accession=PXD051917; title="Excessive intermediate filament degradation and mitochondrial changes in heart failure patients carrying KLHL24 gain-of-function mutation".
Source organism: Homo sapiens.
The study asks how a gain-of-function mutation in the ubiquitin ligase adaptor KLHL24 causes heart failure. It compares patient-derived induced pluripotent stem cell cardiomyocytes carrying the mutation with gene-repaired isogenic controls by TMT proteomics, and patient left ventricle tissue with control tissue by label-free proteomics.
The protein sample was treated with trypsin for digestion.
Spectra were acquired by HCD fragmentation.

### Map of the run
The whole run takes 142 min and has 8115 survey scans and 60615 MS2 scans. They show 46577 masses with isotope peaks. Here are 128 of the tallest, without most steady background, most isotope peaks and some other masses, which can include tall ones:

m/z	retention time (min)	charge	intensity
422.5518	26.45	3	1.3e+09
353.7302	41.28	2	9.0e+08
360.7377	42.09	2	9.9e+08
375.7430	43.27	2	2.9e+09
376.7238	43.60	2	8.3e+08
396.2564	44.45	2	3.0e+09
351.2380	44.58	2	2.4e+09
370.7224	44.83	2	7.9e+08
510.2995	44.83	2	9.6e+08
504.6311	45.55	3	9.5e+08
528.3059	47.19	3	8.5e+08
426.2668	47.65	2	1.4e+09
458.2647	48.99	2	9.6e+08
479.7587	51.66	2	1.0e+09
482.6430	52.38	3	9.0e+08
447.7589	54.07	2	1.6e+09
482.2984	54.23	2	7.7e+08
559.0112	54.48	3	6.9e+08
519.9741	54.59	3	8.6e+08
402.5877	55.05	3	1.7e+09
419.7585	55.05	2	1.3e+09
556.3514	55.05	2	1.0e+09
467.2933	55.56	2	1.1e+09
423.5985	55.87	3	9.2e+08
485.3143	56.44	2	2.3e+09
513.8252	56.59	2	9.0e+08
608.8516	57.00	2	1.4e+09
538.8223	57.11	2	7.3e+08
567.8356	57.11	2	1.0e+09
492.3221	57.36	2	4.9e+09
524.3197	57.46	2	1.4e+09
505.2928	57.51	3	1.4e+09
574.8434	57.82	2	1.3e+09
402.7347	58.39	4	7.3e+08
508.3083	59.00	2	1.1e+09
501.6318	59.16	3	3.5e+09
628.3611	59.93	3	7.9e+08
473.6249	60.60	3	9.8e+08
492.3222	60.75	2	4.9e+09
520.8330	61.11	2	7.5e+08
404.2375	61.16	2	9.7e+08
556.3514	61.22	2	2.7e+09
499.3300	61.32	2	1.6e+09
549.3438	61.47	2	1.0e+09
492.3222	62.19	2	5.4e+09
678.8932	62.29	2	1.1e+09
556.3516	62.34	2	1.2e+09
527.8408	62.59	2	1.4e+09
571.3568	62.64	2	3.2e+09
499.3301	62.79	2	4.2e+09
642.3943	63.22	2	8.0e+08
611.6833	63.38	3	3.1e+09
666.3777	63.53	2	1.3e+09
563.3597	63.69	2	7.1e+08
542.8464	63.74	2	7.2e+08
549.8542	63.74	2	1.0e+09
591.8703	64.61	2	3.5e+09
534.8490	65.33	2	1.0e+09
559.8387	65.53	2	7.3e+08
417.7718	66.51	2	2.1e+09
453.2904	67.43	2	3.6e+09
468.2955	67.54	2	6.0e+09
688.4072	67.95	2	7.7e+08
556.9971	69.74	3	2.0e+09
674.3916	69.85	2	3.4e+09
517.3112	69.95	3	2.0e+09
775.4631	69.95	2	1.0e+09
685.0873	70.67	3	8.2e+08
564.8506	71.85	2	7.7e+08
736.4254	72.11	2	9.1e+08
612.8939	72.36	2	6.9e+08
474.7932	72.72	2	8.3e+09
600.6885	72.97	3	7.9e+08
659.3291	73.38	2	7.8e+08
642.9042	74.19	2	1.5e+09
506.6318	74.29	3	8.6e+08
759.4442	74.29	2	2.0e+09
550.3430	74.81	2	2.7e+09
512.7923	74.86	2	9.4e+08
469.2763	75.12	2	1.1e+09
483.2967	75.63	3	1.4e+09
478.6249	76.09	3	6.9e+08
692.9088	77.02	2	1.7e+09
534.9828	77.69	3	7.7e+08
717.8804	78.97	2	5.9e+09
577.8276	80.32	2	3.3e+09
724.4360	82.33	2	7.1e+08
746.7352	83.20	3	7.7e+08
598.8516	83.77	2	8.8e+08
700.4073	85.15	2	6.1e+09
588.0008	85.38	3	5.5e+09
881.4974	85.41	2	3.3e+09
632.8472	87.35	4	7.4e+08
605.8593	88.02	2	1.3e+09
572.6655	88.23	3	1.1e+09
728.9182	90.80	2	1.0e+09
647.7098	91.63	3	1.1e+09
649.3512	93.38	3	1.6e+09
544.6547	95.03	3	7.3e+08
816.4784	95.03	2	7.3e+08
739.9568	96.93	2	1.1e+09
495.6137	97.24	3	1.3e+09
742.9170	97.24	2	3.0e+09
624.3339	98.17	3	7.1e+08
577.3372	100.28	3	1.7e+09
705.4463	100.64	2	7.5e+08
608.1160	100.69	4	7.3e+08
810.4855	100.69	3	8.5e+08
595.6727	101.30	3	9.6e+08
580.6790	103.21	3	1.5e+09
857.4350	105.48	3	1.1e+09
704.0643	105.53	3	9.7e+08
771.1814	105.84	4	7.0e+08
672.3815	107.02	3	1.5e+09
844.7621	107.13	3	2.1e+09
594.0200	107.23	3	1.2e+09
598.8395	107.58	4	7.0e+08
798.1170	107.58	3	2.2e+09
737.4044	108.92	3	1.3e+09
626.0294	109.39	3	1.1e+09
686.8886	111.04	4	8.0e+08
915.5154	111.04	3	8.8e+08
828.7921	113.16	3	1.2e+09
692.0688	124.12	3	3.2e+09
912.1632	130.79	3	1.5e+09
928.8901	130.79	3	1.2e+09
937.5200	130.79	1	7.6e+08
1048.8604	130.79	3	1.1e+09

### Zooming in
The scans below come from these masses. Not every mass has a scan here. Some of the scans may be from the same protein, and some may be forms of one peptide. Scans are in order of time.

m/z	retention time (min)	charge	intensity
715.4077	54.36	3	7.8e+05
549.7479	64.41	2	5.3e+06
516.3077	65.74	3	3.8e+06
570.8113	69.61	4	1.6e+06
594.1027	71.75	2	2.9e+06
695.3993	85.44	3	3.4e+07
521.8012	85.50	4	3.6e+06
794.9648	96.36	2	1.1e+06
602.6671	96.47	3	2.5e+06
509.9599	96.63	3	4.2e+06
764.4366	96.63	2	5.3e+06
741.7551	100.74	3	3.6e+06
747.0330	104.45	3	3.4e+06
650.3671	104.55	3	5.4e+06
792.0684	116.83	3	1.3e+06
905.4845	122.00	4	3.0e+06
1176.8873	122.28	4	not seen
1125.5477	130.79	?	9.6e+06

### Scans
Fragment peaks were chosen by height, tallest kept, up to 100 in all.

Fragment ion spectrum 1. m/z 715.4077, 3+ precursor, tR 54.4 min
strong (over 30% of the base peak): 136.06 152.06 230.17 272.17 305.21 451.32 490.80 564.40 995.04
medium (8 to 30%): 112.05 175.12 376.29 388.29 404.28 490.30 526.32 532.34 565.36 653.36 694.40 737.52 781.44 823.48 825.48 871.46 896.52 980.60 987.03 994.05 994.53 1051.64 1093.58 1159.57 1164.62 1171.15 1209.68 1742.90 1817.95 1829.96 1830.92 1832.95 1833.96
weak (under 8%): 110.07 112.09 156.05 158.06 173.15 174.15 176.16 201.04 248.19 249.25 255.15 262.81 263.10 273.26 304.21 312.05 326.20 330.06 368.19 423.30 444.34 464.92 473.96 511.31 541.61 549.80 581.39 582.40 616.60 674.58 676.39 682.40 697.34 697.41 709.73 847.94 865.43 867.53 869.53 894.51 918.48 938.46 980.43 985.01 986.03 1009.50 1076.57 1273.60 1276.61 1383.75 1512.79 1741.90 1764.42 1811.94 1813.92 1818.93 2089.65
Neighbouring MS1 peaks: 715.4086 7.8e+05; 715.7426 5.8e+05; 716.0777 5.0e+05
Match: [TMTpro]-K[TMTpro]QDAPSQSENK[TMTpro]
Assignment confidence: 0.99
Annotation: 451.32 -> y1 | 490.80 -> b3^2+ | 305.21 -> intact tag | 781.44 -> y4 | 1093.58 -> y7 | 980.60 -> b3 | 526.32 -> b4^2+ | 1164.62 -> y8 | 565.36 -> y2 | 694.40 -> y3 | 1051.64 -> b4 | 737.52 -> b1 | 709.73 -> precursor-NH3^3+ | 676.39 -> y3-H2O

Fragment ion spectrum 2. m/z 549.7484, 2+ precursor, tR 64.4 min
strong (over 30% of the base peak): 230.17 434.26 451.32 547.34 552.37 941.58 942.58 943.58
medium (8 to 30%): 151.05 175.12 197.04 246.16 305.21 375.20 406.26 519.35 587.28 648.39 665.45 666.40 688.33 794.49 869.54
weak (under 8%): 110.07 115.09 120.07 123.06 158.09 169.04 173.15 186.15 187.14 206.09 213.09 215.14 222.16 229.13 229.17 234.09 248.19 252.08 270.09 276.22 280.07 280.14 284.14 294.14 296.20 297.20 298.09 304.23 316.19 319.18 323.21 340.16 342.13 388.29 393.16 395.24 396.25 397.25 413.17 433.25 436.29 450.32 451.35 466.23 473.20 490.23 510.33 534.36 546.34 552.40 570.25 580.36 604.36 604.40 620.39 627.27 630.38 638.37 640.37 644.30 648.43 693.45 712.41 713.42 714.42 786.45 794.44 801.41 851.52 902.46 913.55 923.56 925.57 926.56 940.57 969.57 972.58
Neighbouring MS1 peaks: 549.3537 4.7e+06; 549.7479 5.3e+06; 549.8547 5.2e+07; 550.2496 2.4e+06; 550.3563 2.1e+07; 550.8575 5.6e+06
Match: [Acetyl]-M[Oxidation]QPPPDEAR
Assignment confidence: 0.60
Other possibilities: none of these, probability 0.40
Annotation: 587.28 -> y5 | 246.16 -> y2 | 375.20 -> y3 | 175.12 -> y1 | 570.25 -> y5-NH3 | 490.23 -> y4 | 158.09 -> y1-NH3 | 294.14 -> y5^2+ | 229.13 -> y2-NH3 | 473.20 -> y4-NH3

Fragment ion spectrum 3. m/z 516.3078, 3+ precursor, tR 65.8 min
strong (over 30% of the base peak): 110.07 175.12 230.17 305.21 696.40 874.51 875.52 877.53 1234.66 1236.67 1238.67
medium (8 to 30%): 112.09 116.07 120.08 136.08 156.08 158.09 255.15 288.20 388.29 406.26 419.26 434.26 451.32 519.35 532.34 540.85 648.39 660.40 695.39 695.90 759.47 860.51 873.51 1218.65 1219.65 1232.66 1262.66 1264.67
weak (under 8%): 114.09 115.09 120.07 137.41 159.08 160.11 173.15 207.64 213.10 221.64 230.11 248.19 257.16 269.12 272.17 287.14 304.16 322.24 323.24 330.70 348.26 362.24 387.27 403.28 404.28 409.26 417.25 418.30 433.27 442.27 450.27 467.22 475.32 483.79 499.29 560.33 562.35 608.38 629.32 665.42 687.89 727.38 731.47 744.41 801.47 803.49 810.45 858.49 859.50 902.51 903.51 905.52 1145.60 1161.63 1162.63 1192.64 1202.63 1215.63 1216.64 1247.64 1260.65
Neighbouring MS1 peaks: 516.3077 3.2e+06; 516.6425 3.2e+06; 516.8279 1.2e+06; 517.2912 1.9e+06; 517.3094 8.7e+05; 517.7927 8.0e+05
Match: [TMTpro]-TLEK[TMTpro]YER
Assignment confidence: 0.98
Annotation: 175.12 -> y1 | 305.21 -> intact tag | 136.08 -> Imm-Y | 112.09 -> Imm-R-NH3 | 158.09 -> y1-NH3 | 406.26 -> b1 | 540.85 -> b4^2+ | 532.34 -> b4-NH3^2+ | 519.35 -> b2 | 648.39 -> b3 | 287.14 -> y2-NH3 | 467.22 -> y3 | 304.16 -> y2 | 450.27 -> y4^2+

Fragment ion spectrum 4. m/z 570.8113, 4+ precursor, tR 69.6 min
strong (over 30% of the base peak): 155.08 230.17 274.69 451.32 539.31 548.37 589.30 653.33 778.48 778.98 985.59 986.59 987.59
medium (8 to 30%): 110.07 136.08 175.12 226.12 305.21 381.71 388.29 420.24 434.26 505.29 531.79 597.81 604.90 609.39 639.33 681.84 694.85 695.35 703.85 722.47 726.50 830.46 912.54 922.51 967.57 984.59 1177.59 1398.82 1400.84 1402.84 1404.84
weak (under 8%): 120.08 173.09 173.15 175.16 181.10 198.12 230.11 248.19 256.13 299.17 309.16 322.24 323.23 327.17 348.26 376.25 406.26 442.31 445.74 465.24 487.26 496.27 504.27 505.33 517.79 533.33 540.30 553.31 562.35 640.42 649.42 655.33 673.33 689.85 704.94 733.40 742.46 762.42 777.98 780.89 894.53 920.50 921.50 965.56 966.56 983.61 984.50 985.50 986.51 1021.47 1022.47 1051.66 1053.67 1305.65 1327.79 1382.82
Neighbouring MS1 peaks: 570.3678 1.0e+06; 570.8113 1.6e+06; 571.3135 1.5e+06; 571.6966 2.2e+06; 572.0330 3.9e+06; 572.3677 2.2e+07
Match: [TMTpro]-RWDQTADQTPGATPK[TMTpro]
Assignment confidence: 0.99
Annotation: 548.37 -> y2 | 451.32 -> y1 | 589.30 -> b7^2+ | 274.69 -> y2^2+ | 653.33 -> b8^2+ | 305.21 -> intact tag | 226.12 -> int(PGA) | 703.85 -> b9^2+ | 381.71 -> b3^2+ | 695.35 -> b9-NH3^2+ | 694.85 -> b9-H2O^2+ | 1177.59 -> b7 | 531.79 -> b6^2+ | 780.89 -> b11^2+ | 762.42 -> b3 | 309.16 -> int(QTP-H2O) | 327.17 -> int(QTP) | 496.27 -> b5^2+ | 649.42 -> y3 | 230.11 -> int(GAT) | 487.26 -> b5-H2O^2+ | 1305.65 -> b8 | 256.13 -> int(TPG) | 445.74 -> b4^2+

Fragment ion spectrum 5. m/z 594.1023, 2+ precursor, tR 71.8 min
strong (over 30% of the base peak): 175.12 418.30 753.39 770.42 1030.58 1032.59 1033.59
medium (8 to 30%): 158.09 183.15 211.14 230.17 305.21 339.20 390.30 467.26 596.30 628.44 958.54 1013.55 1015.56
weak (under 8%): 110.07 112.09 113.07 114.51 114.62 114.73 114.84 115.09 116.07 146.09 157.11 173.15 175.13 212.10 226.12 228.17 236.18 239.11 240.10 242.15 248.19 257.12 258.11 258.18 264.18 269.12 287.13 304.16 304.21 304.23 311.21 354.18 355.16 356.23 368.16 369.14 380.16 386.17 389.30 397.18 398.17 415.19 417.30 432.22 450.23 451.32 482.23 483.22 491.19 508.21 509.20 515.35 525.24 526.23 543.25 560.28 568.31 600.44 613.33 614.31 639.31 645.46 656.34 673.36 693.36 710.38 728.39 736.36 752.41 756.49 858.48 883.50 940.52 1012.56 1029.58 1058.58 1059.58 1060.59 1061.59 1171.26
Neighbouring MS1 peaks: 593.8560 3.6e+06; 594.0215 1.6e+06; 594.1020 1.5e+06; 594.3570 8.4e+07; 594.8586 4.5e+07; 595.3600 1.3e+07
Match: no reliable match

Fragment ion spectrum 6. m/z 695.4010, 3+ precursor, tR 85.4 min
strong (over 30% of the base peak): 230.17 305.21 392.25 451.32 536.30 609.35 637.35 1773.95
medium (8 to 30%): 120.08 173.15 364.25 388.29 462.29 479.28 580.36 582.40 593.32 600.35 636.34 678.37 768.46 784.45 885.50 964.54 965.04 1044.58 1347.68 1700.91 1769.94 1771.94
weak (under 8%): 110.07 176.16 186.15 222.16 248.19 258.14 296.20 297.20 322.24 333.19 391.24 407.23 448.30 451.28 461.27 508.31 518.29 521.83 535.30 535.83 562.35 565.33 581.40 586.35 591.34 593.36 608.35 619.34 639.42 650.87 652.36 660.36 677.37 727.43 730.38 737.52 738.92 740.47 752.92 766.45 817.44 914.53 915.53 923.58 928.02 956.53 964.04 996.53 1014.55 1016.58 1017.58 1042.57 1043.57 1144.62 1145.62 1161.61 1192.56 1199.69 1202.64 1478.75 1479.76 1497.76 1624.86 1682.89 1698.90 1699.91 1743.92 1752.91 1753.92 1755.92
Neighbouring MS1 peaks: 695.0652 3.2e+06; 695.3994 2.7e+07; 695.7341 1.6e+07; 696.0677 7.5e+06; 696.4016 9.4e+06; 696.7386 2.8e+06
Match: [TMTpro]-K[TMTpro]GEFETGFEK[TMTpro]
Assignment confidence: 0.99
Annotation: 305.21 -> intact tag | 451.32 -> y1 | 784.45 -> y4 | 885.50 -> y5 | 462.29 -> b3^2+ | 580.36 -> y2 | 600.35 -> b5^2+ | 120.08 -> Imm-F | 1347.68 -> y9 | 727.43 -> y3 | 1161.61 -> y7 | 737.52 -> b1 | 817.44 -> b9^2+ | 1014.55 -> y6 | 650.87 -> b6^2+ | 535.83 -> b4^2+ | 562.35 -> y2-H2O | 923.58 -> b3 | 1199.69 -> b5 | 752.92 -> b8^2+ | 591.34 -> b5-H2O^2+ | 996.53 -> y6-H2O

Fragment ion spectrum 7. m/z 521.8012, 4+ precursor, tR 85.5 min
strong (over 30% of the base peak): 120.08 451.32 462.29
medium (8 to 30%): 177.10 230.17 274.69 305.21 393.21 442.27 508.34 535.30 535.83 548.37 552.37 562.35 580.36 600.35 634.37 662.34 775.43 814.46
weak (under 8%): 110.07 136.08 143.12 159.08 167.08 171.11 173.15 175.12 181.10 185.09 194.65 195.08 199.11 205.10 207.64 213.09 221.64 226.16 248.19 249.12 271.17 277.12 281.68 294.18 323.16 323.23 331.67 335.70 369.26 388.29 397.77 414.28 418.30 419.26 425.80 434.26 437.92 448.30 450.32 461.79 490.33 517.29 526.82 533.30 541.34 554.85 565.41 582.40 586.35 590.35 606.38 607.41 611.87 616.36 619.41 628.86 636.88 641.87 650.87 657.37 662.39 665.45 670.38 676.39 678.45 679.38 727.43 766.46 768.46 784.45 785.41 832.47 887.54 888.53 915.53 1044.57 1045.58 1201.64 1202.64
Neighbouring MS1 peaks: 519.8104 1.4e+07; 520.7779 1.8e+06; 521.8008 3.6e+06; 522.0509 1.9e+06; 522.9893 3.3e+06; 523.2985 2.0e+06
Same neutral mass as scan 6, at another charge and at about the same time. The peaks in common include scan 6's b3^2+, b4^2+, b5^2+, b6^2+, y1, y2, y3 and y4.
Match: [TMTpro]-K[TMTpro]GEFETGFEK[TMTpro]
Assignment confidence: 0.99
Annotation: 120.08 -> Imm-F | 451.32 -> y1 | 462.29 -> b3^2+ | 580.36 -> y2 | 535.83 -> b4^2+ | 305.21 -> intact tag | 600.35 -> b5^2+ | 177.10 -> int(GF-CO) | 562.35 -> y2-H2O | 679.38 -> b7^2+ | 369.26 -> b1^2+ | 281.68 -> y2-H2O^2+ | 650.87 -> b6^2+ | 397.77 -> b2^2+ | 249.12 -> int(EF-CO) | 517.29 -> precursor-H2O^4+ | 670.38 -> b7-H2O^2+ | 226.16 -> y1^2+ | 727.43 -> y3 | 277.12 -> int(EF) | 205.10 -> int(GF) | 641.87 -> b6-H2O^2+ | 526.82 -> b4-H2O^2+ | 784.45 -> y4 | 159.08 -> int(TG)
Likely co-fragmented peptide: [TMTpro]-NNELIAVGK[TMTpro] (3+, m/z 522.65): 508.34 -> y2 | 533.30 -> b2 | 607.41 -> y3 | 662.34 -> b3 | 678.45 -> y4 | 775.43 -> b4

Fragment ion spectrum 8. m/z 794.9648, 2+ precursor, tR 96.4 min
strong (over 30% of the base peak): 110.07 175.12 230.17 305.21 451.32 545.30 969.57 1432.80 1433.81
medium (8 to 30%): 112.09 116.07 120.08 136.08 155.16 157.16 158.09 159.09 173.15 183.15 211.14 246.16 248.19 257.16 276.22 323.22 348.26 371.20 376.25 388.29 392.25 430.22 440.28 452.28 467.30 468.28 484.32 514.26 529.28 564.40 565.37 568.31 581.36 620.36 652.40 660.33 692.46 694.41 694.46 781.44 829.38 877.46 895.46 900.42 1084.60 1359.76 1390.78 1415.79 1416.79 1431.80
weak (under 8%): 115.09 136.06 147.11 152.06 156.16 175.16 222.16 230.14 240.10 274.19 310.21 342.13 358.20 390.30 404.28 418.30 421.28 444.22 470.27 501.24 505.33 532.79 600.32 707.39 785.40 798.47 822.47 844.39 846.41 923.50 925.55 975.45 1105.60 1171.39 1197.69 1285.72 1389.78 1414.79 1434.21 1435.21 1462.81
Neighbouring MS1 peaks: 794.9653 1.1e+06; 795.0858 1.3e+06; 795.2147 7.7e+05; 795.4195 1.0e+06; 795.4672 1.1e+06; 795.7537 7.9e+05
Match: [TMTpro]-SLDSSTPLPIVR
Assignment confidence: 0.99
Annotation: 175.12 -> y1 | 969.57 -> y9 | 305.21 -> intact tag | 467.30 -> y4-NH3 | 620.36 -> b3 | 895.46 -> b6 | 158.09 -> y1-NH3 | 392.25 -> b1 | 484.32 -> y4 | 694.46 -> y6 | 257.16 -> y2-NH3 | 877.46 -> b6-H2O | 112.09 -> Imm-R-NH3 | 1084.60 -> y10 | 707.39 -> b4 | 1105.60 -> b8 | 274.19 -> y2 | 505.33 -> b2 | 1197.69 -> y11

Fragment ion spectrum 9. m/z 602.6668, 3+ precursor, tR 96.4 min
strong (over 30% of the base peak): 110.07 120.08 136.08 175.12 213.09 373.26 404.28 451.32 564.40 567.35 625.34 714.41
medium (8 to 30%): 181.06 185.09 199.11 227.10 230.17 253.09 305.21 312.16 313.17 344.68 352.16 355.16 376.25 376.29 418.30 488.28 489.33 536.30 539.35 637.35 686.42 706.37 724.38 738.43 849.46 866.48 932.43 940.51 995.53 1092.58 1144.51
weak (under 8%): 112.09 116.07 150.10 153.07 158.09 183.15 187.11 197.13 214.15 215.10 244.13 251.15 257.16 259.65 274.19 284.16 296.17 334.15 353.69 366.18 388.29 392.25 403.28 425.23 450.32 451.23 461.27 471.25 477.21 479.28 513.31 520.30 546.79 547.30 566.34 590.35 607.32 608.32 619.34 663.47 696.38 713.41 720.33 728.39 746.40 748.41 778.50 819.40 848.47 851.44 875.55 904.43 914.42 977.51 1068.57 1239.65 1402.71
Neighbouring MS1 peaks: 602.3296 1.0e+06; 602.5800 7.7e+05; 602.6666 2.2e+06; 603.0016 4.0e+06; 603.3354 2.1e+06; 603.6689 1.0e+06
Match: [TMTpro]-VYFPEQIHDVVR
Assignment confidence: 0.99
Annotation: 120.08 -> Imm-F | 567.35 -> b2 | 404.28 -> b1 | 714.41 -> b3 | 110.07 -> Imm-H | 625.34 -> y5 | 175.12 -> y1 | 136.08 -> Imm-Y | 373.26 -> y3 | 488.28 -> y4 | 1092.58 -> y9 | 738.43 -> y6 | 376.29 -> a1 | 227.10 -> int(PE) | 686.42 -> a3 | 313.17 -> y5^2+ | 305.21 -> intact tag | 355.16 -> int(PEQ) | 866.48 -> y7 | 199.11 -> int(PE-CO) | 253.09 -> int(HD) | 995.53 -> y8 | 539.35 -> a2 | 940.51 -> b5 | 352.16 -> int(HDV) | 849.46 -> y7-NH3 | 257.16 -> y2-NH3 | 608.32 -> y5-NH3 | 274.19 -> y2 | 366.18 -> int(IHD) | 720.33 -> int(PEQIHD) | 977.51 -> y8-H2O | 251.15 -> int(IH) | 1239.65 -> y10 | 158.09 -> y1-NH3 | 1402.71 -> y11 | 451.23 -> int(HDVV) | 848.47 -> y7-H2O | 1068.57 -> b6 | 215.10 -> int(DV) | 425.23 -> y7-NH3^2+ | 547.30 -> y9^2+ M+1 | 546.79 -> y9^2+ | 471.25 -> y4-NH3 | 112.09 -> Imm-R-NH3 | 187.11 -> int(DV-CO)

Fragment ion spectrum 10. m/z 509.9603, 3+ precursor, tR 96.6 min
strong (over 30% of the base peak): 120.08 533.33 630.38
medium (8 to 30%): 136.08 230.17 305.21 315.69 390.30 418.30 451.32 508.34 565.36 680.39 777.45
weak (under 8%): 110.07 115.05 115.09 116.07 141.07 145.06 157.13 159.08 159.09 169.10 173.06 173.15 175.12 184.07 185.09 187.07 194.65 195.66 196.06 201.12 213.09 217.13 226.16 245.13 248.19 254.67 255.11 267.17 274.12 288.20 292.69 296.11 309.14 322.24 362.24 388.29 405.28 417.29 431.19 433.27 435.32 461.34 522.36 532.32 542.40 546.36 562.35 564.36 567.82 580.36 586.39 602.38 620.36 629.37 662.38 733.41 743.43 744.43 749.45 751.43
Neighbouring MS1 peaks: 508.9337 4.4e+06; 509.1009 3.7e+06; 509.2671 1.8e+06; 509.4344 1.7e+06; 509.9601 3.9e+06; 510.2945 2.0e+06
Match: [TMTpro]-LDPFADGGK[TMTpro]
Assignment confidence: 0.99
Annotation: 120.08 -> Imm-F | 533.33 -> b2 | 630.38 -> b3 | 565.36 -> y3 | 451.32 -> y1 | 418.30 -> b1 | 508.34 -> y2 | 680.39 -> y4 | 305.21 -> intact tag | 390.30 -> a1 | 777.45 -> b4 | 749.45 -> a4 | 217.13 -> int(PF-CO) | 751.43 -> y5 | 185.09 -> int(DP-CO) | 226.16 -> y1^2+ | 187.07 -> int(AD) | 173.06 -> int(DG) | 662.38 -> y4-H2O | 145.06 -> int(DG-CO) | 254.67 -> y2^2+ | 159.08 -> int(AD-CO) | 245.13 -> int(PF) | 733.41 -> y5-H2O | 213.09 -> int(DP) | 431.19 -> int(DPFA) | 115.05 -> int(GG) | 602.38 -> a3

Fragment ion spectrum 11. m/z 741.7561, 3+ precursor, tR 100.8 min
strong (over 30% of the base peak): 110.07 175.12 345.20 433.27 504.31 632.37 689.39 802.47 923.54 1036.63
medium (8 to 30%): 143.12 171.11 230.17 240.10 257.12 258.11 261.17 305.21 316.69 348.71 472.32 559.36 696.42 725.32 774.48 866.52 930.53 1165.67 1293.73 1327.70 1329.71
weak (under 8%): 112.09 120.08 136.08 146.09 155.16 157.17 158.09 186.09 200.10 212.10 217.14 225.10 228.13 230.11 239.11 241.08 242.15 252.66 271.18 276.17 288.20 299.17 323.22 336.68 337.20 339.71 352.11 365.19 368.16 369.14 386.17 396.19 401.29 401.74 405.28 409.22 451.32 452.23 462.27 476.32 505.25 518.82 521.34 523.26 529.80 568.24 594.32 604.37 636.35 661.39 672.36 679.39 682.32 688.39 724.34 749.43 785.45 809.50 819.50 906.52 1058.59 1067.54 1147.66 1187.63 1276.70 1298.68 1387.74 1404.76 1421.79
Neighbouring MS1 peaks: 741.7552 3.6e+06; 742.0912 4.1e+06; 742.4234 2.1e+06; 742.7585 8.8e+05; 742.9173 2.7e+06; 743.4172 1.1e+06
Match: [TMTpro]-QAQGLQQELGGLHSALLR
Assignment confidence: 0.99
Annotation: 689.39 -> b4 | 923.54 -> y9 | 802.47 -> b5 | 175.12 -> y1 | 433.27 -> b1 | 110.07 -> Imm-H | 1036.63 -> y10 | 632.37 -> b3 | 504.31 -> b2 | 559.36 -> y5 | 696.42 -> y6 | 1165.67 -> y11 | 930.53 -> b6 | 240.10 -> int(QE-H2O) | 774.48 -> a5 | 1293.73 -> y12 | 866.52 -> y8 | 143.12 -> int(GL-CO) | 257.12 -> int(QQ) | 348.71 -> y6^2+ | 171.11 -> int(GL) | 258.11 -> int(QE) | 305.21 -> intact tag | 472.32 -> y4 | 1276.70 -> y12-NH3 | 672.36 -> b4-NH3 | 1404.76 -> y13-NH3 | 604.37 -> a3 | 242.15 -> int(LQ) | 158.09 -> y1-NH3 | 405.28 -> a1 | 809.50 -> y7 | 299.17 -> int(QGL) | 1421.79 -> y13 | 288.20 -> y2 | 339.71 -> y6-H2O^2+ | 462.27 -> y9^2+ | 401.29 -> y3 | 225.10 -> int(HS) | 906.52 -> y9-NH3 | 476.32 -> a2 | 271.18 -> y2-NH3 | 409.22 -> int(LHSA) | 1147.66 -> y11-H2O | 200.10 -> int(AQ) | 368.16 -> int(QQE-H2O) | 679.39 -> y6-NH3 | 365.19 -> int(GGLH) | 518.82 -> y10^2+ | 230.11 -> int(QE-CO) | 785.45 -> b5-NH3 | 1187.63 -> b8 | 661.39 -> a4 | 112.09 -> Imm-R-NH3 | 1058.59 -> b7 | 386.17 -> int(QQE) | 228.13 -> int(LGG) | 186.09 -> int(QG)

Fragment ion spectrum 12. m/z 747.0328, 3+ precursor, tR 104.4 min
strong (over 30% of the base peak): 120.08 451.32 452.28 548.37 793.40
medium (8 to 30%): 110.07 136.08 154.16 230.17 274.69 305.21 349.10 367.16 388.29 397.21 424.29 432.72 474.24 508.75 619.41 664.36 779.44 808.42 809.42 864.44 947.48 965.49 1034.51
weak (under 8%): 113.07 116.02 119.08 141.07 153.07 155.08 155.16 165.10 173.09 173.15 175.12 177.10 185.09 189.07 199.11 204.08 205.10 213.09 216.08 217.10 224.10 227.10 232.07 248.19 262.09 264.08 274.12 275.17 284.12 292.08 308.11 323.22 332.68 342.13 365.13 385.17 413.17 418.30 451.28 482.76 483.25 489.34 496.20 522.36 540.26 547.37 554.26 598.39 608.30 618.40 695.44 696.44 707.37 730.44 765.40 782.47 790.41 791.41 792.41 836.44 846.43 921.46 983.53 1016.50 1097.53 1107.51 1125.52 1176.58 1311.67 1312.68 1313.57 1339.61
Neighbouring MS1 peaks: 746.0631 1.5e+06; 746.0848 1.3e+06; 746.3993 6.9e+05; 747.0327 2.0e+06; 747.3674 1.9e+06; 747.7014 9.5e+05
Match: [TMTpro]-FPDEATC[Carbamidomethyl]MGFC[Carbamidomethyl]APK[TMTpro]
Assignment confidence: 0.99
Annotation: 548.37 -> y2 | 452.28 -> b1 | 451.32 -> y1 | 793.40 -> b4 | 120.08 -> Imm-F | 664.36 -> b3 | 864.44 -> b5 | 619.41 -> y3 | 947.48 -> b6-H2O | 305.21 -> intact tag | 274.69 -> y2^2+ | 965.49 -> b6 | 349.10 -> int(C[Carbamidomethyl]MG) | 424.29 -> a1 | 779.44 -> y4 | 1125.52 -> b7 | 342.13 -> int(PDE) | 204.08 -> int(C[Carbamidomethyl]A-CO) | 213.09 -> int(PD) | 292.08 -> int(C[Carbamidomethyl]M) | 155.08 -> int(AT-H2O) | 983.53 -> y6 | 262.09 -> int(TC[Carbamidomethyl]) | 177.10 -> int(GF-CO) | 264.08 -> int(C[Carbamidomethyl]M-CO) | 232.07 -> int(C[Carbamidomethyl]A) | 1313.57 -> b9 | 1097.53 -> a7 | 365.13 -> int(GFC[Carbamidomethyl]) | 846.43 -> b5-H2O | 308.11 -> int(FC[Carbamidomethyl]) | 185.09 -> int(PD-CO) | 189.07 -> int(MG) | 413.17 -> int(PDEA) | 1107.51 -> b7-H2O | 173.09 -> int(AT) | 205.10 -> int(GF)
Likely co-fragmented peptide: [TMTpro]-MGDVTPEGTYVSPFK[TMTpro] (3+, m/z 746.06): 598.39 -> y2 | 608.30 -> b3 | 695.44 -> y3 | 707.37 -> b4 | 782.47 -> y4 | 808.42 -> b5 | 1034.51 -> b7

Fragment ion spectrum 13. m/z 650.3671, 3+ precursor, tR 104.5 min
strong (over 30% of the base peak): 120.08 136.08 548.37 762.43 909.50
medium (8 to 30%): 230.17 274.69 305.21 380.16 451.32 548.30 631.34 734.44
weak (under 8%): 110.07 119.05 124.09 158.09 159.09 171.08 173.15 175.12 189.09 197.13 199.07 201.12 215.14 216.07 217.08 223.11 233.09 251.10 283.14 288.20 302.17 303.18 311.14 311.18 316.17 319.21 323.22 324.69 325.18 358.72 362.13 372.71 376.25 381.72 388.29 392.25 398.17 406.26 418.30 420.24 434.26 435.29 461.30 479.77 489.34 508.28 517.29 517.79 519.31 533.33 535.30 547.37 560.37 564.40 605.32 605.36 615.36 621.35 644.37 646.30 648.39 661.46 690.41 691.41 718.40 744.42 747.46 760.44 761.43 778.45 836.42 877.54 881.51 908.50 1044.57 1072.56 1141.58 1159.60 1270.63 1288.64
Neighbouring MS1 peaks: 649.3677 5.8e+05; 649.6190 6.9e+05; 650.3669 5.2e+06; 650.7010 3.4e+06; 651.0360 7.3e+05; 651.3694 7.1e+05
Match: [TMTpro]-ENTLFYSEIPK[TMTpro]
Assignment confidence: 0.99
Annotation: 548.37 -> y2 | 120.08 -> Imm-F | 762.43 -> b4 | 136.08 -> Imm-Y | 909.50 -> b5 | 451.32 -> y1 | 274.69 -> y2^2+ | 631.34 -> b3-H2O | 305.21 -> intact tag | 548.30 -> b2 | 380.16 -> int(FYS-H2O) | 734.44 -> a4 | 233.09 -> int(YS-H2O) | 434.26 -> b1 | 283.14 -> int(FY-CO) | 217.08 -> int(SE) | 881.51 -> a5 | 744.42 -> b4-H2O | 621.35 -> a3 | 199.07 -> int(SE-H2O) | 1141.58 -> b7-H2O | 1072.56 -> b6 | 251.10 -> int(YS) | 661.46 -> y3 | 311.14 -> int(FY) | 1288.64 -> b8 | 197.13 -> int(TL-H2O) | 223.11 -> int(YS-CO) | 189.09 -> int(SE-CO) | 215.14 -> int(TL) | 1270.63 -> b8-H2O | 1159.60 -> b7 | 398.17 -> int(FYS) | 1044.57 -> a6 | 406.26 -> a1 | 877.54 -> y5
Likely co-fragmented peptide: [TMTpro]-AIAMSLGQDIPMDQR (3+, m/z 650.67): 175.12 -> y1 | 303.18 -> y2 | 489.34 -> b2 | 560.37 -> b3 | 646.30 -> y5 | 691.41 -> b4 | 778.45 -> b5

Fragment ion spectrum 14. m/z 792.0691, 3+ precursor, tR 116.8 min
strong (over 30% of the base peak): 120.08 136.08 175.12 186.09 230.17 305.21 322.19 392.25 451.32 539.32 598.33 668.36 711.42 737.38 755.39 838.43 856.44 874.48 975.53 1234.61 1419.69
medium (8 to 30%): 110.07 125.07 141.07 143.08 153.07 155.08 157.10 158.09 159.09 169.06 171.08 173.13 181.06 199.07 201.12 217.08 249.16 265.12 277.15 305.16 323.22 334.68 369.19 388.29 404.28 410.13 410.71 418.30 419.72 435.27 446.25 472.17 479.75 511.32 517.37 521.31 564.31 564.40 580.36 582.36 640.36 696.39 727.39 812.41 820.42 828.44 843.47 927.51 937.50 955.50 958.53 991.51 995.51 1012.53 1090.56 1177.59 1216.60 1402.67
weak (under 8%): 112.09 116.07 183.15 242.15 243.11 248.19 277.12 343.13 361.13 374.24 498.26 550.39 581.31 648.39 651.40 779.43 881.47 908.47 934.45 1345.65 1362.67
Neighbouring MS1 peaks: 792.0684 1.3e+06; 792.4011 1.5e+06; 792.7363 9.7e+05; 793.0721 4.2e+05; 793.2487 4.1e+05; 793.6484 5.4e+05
Match: [TMTpro]-SFESTVGQGSDTYIYIFR
Assignment confidence: 0.99
Annotation: 838.43 -> b5-H2O | 668.36 -> b3 | 856.44 -> b5 | 539.32 -> b2 | 175.12 -> y1 | 1234.61 -> y10 | 136.08 -> Imm-Y | 598.33 -> y4 | 737.38 -> b4-H2O | 392.25 -> b1 | 755.39 -> b4 | 120.08 -> Imm-F | 975.53 -> y7 | 711.42 -> y5 | 874.48 -> y6 | 322.19 -> y2 | 1419.69 -> y12 | 305.21 -> intact tag | 186.09 -> int(GQ) | 305.16 -> y2-NH3 | 1090.56 -> y8 | 1177.59 -> y9 | 435.27 -> y3 | 955.50 -> b6 | 828.44 -> a5 | 277.15 -> int(YI) | 249.16 -> int(YI-CO) | 1012.53 -> b7 | 937.50 -> b6-H2O | 158.09 -> y1-NH3 | 640.36 -> a3 | 173.13 -> int(TV-CO) | 511.32 -> a2 | 727.39 -> a4 | 199.07 -> int(ES-H2O) | 1216.60 -> y10-H2O | 927.51 -> a6 | 265.12 -> int(TY) | 201.12 -> int(TV) | 1402.67 -> y12-NH3 | 479.75 -> y7-NH3^2+ | 157.10 -> int(VG) | 217.08 -> int(ES) | 521.31 -> b2-H2O | 243.11 -> int(GQG) | 1362.67 -> y11 | 361.13 -> int(GSDT) | 581.31 -> y4-NH3 | 112.09 -> Imm-R-NH3 | 1345.65 -> y11-NH3 | 277.12 -> int(FE)

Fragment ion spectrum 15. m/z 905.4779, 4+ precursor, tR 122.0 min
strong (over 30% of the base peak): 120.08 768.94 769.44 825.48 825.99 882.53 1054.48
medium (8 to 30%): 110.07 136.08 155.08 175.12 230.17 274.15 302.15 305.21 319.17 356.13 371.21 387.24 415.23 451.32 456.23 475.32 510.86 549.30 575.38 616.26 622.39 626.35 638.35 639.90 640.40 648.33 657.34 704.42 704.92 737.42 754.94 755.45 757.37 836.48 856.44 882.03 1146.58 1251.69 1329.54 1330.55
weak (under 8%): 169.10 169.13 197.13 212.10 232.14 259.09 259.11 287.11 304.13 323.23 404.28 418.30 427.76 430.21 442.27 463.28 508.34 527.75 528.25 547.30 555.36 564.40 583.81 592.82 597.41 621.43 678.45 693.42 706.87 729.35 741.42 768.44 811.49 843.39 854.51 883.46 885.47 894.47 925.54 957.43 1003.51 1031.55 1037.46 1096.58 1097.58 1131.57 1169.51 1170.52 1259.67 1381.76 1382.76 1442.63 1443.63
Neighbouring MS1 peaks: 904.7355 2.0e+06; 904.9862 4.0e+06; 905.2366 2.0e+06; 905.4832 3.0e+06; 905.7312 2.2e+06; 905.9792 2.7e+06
Match: [TMTpro]-LK[TMTpro]GIEEEEILPGFILC[Carbamidomethyl]DPNNLC[Carbamidomethyl]HSGR
Assignment confidence: 0.99
Annotation: 769.44 -> b8^2+ M+1 | 768.94 -> b8^2+ | 825.99 -> b9^2+ M+1 | 120.08 -> Imm-F | 1054.48 -> y9 | 825.48 -> b9^2+ | 882.53 -> b10^2+ M+1 | 302.15 -> int(PGF) | 704.92 -> b7^2+ M+1 | 882.03 -> b10^2+ | 704.42 -> b7^2+ | 175.12 -> y1 | 575.38 -> b5^2+ | 640.40 -> b6^2+ M+1 | 639.90 -> b6^2+ | 110.07 -> Imm-H | 415.23 -> int(LPGF) | 305.21 -> intact tag | 1330.55 -> y11 M+1 | 616.26 -> y5 | 319.17 -> y3 | 510.86 -> b4^2+ | 1329.54 -> y11 | 456.23 -> y4 | 528.25 -> y9^2+ M+1 | 527.75 -> y9^2+ | 418.30 -> b1 | 1443.63 -> y12 M+1 | 1170.52 -> y10 M+1 | 1037.46 -> y9-NH3 | 1169.51 -> y10 | 1442.63 -> y12 | 957.43 -> y8 | 843.39 -> y7 | 232.14 -> y2 | 729.35 -> y6

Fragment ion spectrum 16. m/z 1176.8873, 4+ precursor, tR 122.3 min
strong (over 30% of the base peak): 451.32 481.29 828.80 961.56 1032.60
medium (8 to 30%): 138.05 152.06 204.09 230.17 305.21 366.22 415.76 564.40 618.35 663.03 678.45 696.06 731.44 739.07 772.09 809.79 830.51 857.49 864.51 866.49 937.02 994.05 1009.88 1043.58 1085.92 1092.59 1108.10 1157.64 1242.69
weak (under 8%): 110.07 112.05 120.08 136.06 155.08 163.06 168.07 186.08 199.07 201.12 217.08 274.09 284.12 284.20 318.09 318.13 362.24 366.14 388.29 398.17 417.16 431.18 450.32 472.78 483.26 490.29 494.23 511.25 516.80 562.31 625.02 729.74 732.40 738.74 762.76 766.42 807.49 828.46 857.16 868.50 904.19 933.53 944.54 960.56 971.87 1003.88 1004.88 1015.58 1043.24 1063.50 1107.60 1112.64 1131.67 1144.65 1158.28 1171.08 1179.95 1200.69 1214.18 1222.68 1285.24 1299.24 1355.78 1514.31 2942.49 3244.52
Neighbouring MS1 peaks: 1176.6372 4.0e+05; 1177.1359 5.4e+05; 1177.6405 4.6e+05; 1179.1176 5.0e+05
Match: [TMTpro]-GQQLVMMPNK[TMTpro]HNVEVLGILSDDVETDTVAPGENLK[TMTpro] at M+1
Assignment confidence: 0.99
Annotation: 451.32 -> y1 | 1032.60 -> y7 | 481.29 -> y6^2+ | 828.80 -> b17^3+ | 739.07 -> b14^3+ | 772.09 -> b15^3+ | 678.45 -> y3 | 830.51 -> b5 | 564.40 -> y2 | 1108.10 -> b14^2+ | 1009.88 -> b22^3+ | 864.51 -> y5 | 731.44 -> b4 | 1092.59 -> b7 | 663.03 -> b12^3+ | 1157.64 -> b15^2+ | 305.21 -> intact tag | 618.35 -> b3 | 866.49 -> b18^3+ | 937.02 -> b11^2+ | 1242.69 -> b17^2+ | 809.79 -> b16^3+ | 994.05 -> b12^2+ | 696.06 -> b13^3+ | 1043.58 -> b13^2+ | 1085.92 -> b24^3+ | 516.80 -> y7^2+ | 284.12 -> int(PGE) | 398.17 -> int(PGEN) | 1214.18 -> b16^2+ | 904.19 -> b19^3+ | 944.54 -> y6-NH3 | 1299.24 -> b18^2+ | 155.08 -> int(PG) | 868.50 -> b10^2+ | 625.02 -> b11^3+ | 511.25 -> int(PGENL) | 217.08 -> int(TD) | 431.18 -> int(LSDD) | 1514.31 -> b22^2+ | 1131.67 -> y8 | 490.29 -> b2 | 362.24 -> b1 | 201.12 -> int(LS) | 1355.78 -> b19^2+ | 199.07 -> int(TD-H2O) | 318.13 -> int(TDT) | 1015.58 -> y7-NH3 | 807.49 -> y4 | 284.20 -> int(LGI) | 110.07 -> Imm-H | 472.78 -> y6-NH3^2+ | 417.16 -> int(SDDV) | 318.09 -> int(SDD)

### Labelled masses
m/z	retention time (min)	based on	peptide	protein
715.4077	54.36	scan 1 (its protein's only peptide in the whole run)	[TMTpro]-K[TMTpro]QDAPSQSENK[TMTpro]	NCAPH (rests on one peptide)
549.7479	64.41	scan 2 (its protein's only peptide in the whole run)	[Acetyl]-M[Oxidation]QPPPDEAR (uncertain)	SLC17A9, if the peptide is right (rests on one peptide)
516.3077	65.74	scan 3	[TMTpro]-TLEK[TMTpro]YER	GSPT1 (or a close relative)
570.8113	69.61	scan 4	[TMTpro]-RWDQTADQTPGATPK[TMTpro]	SF3B1
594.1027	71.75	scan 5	no label	-
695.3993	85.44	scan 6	[TMTpro]-K[TMTpro]GEFETGFEK[TMTpro]	GSPT1 (or a close relative)
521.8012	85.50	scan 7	[TMTpro]-K[TMTpro]GEFETGFEK[TMTpro]	GSPT1 (or a close relative)
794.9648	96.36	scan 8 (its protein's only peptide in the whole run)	[TMTpro]-SLDSSTPLPIVR	URB2 (rests on one peptide)
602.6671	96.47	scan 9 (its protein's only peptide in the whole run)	[TMTpro]-VYFPEQIHDVVR	NCEH1 (rests on one peptide)
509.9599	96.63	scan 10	[TMTpro]-LDPFADGGK[TMTpro]	SF3B1
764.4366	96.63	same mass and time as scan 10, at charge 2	[TMTpro]-LDPFADGGK[TMTpro]	SF3B1
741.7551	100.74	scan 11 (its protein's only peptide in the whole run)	[TMTpro]-QAQGLQQELGGLHSALLR	INTS2 (rests on one peptide)
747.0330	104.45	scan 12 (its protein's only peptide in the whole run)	[TMTpro]-FPDEATC[Carbamidomethyl]MGFC[Carbamidomethyl]APK[TMTpro]	TFPI2 (rests on one peptide)
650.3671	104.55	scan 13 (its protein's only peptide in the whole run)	[TMTpro]-ENTLFYSEIPK[TMTpro]	DPP8 (rests on one peptide)
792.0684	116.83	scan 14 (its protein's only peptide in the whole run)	[TMTpro]-SFESTVGQGSDTYIYIFR	M6PR (rests on one peptide)
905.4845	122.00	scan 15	[TMTpro]-LK[TMTpro]GIEEEEILPGFILC[Carbamidomethyl]DPNNLC[Carbamidomethyl]HSGR	GSPT1
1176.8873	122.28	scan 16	[TMTpro]-GQQLVMMPNK[TMTpro]HNVEVLGILSDDVETDTVAPGENLK[TMTpro] at M+1	GSPT1
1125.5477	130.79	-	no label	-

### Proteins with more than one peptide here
- Scans 3, 6, 7, 15 and 16: 4 peptides of Eukaryotic peptide chain release factor GTP-binding subunit ERF3A (GSPT1, P15170). These scans cover residues 105-111, 187-196, 329-363 and 366-391 of its 499 residues. 2 of the peptides could also come from a close relative.
- Scans 4 and 10: 2 peptides of Splicing factor 3B subunit 1 (SF3B1, O75533). These scans cover residues 133-141 and 199-213 of its 1304 residues.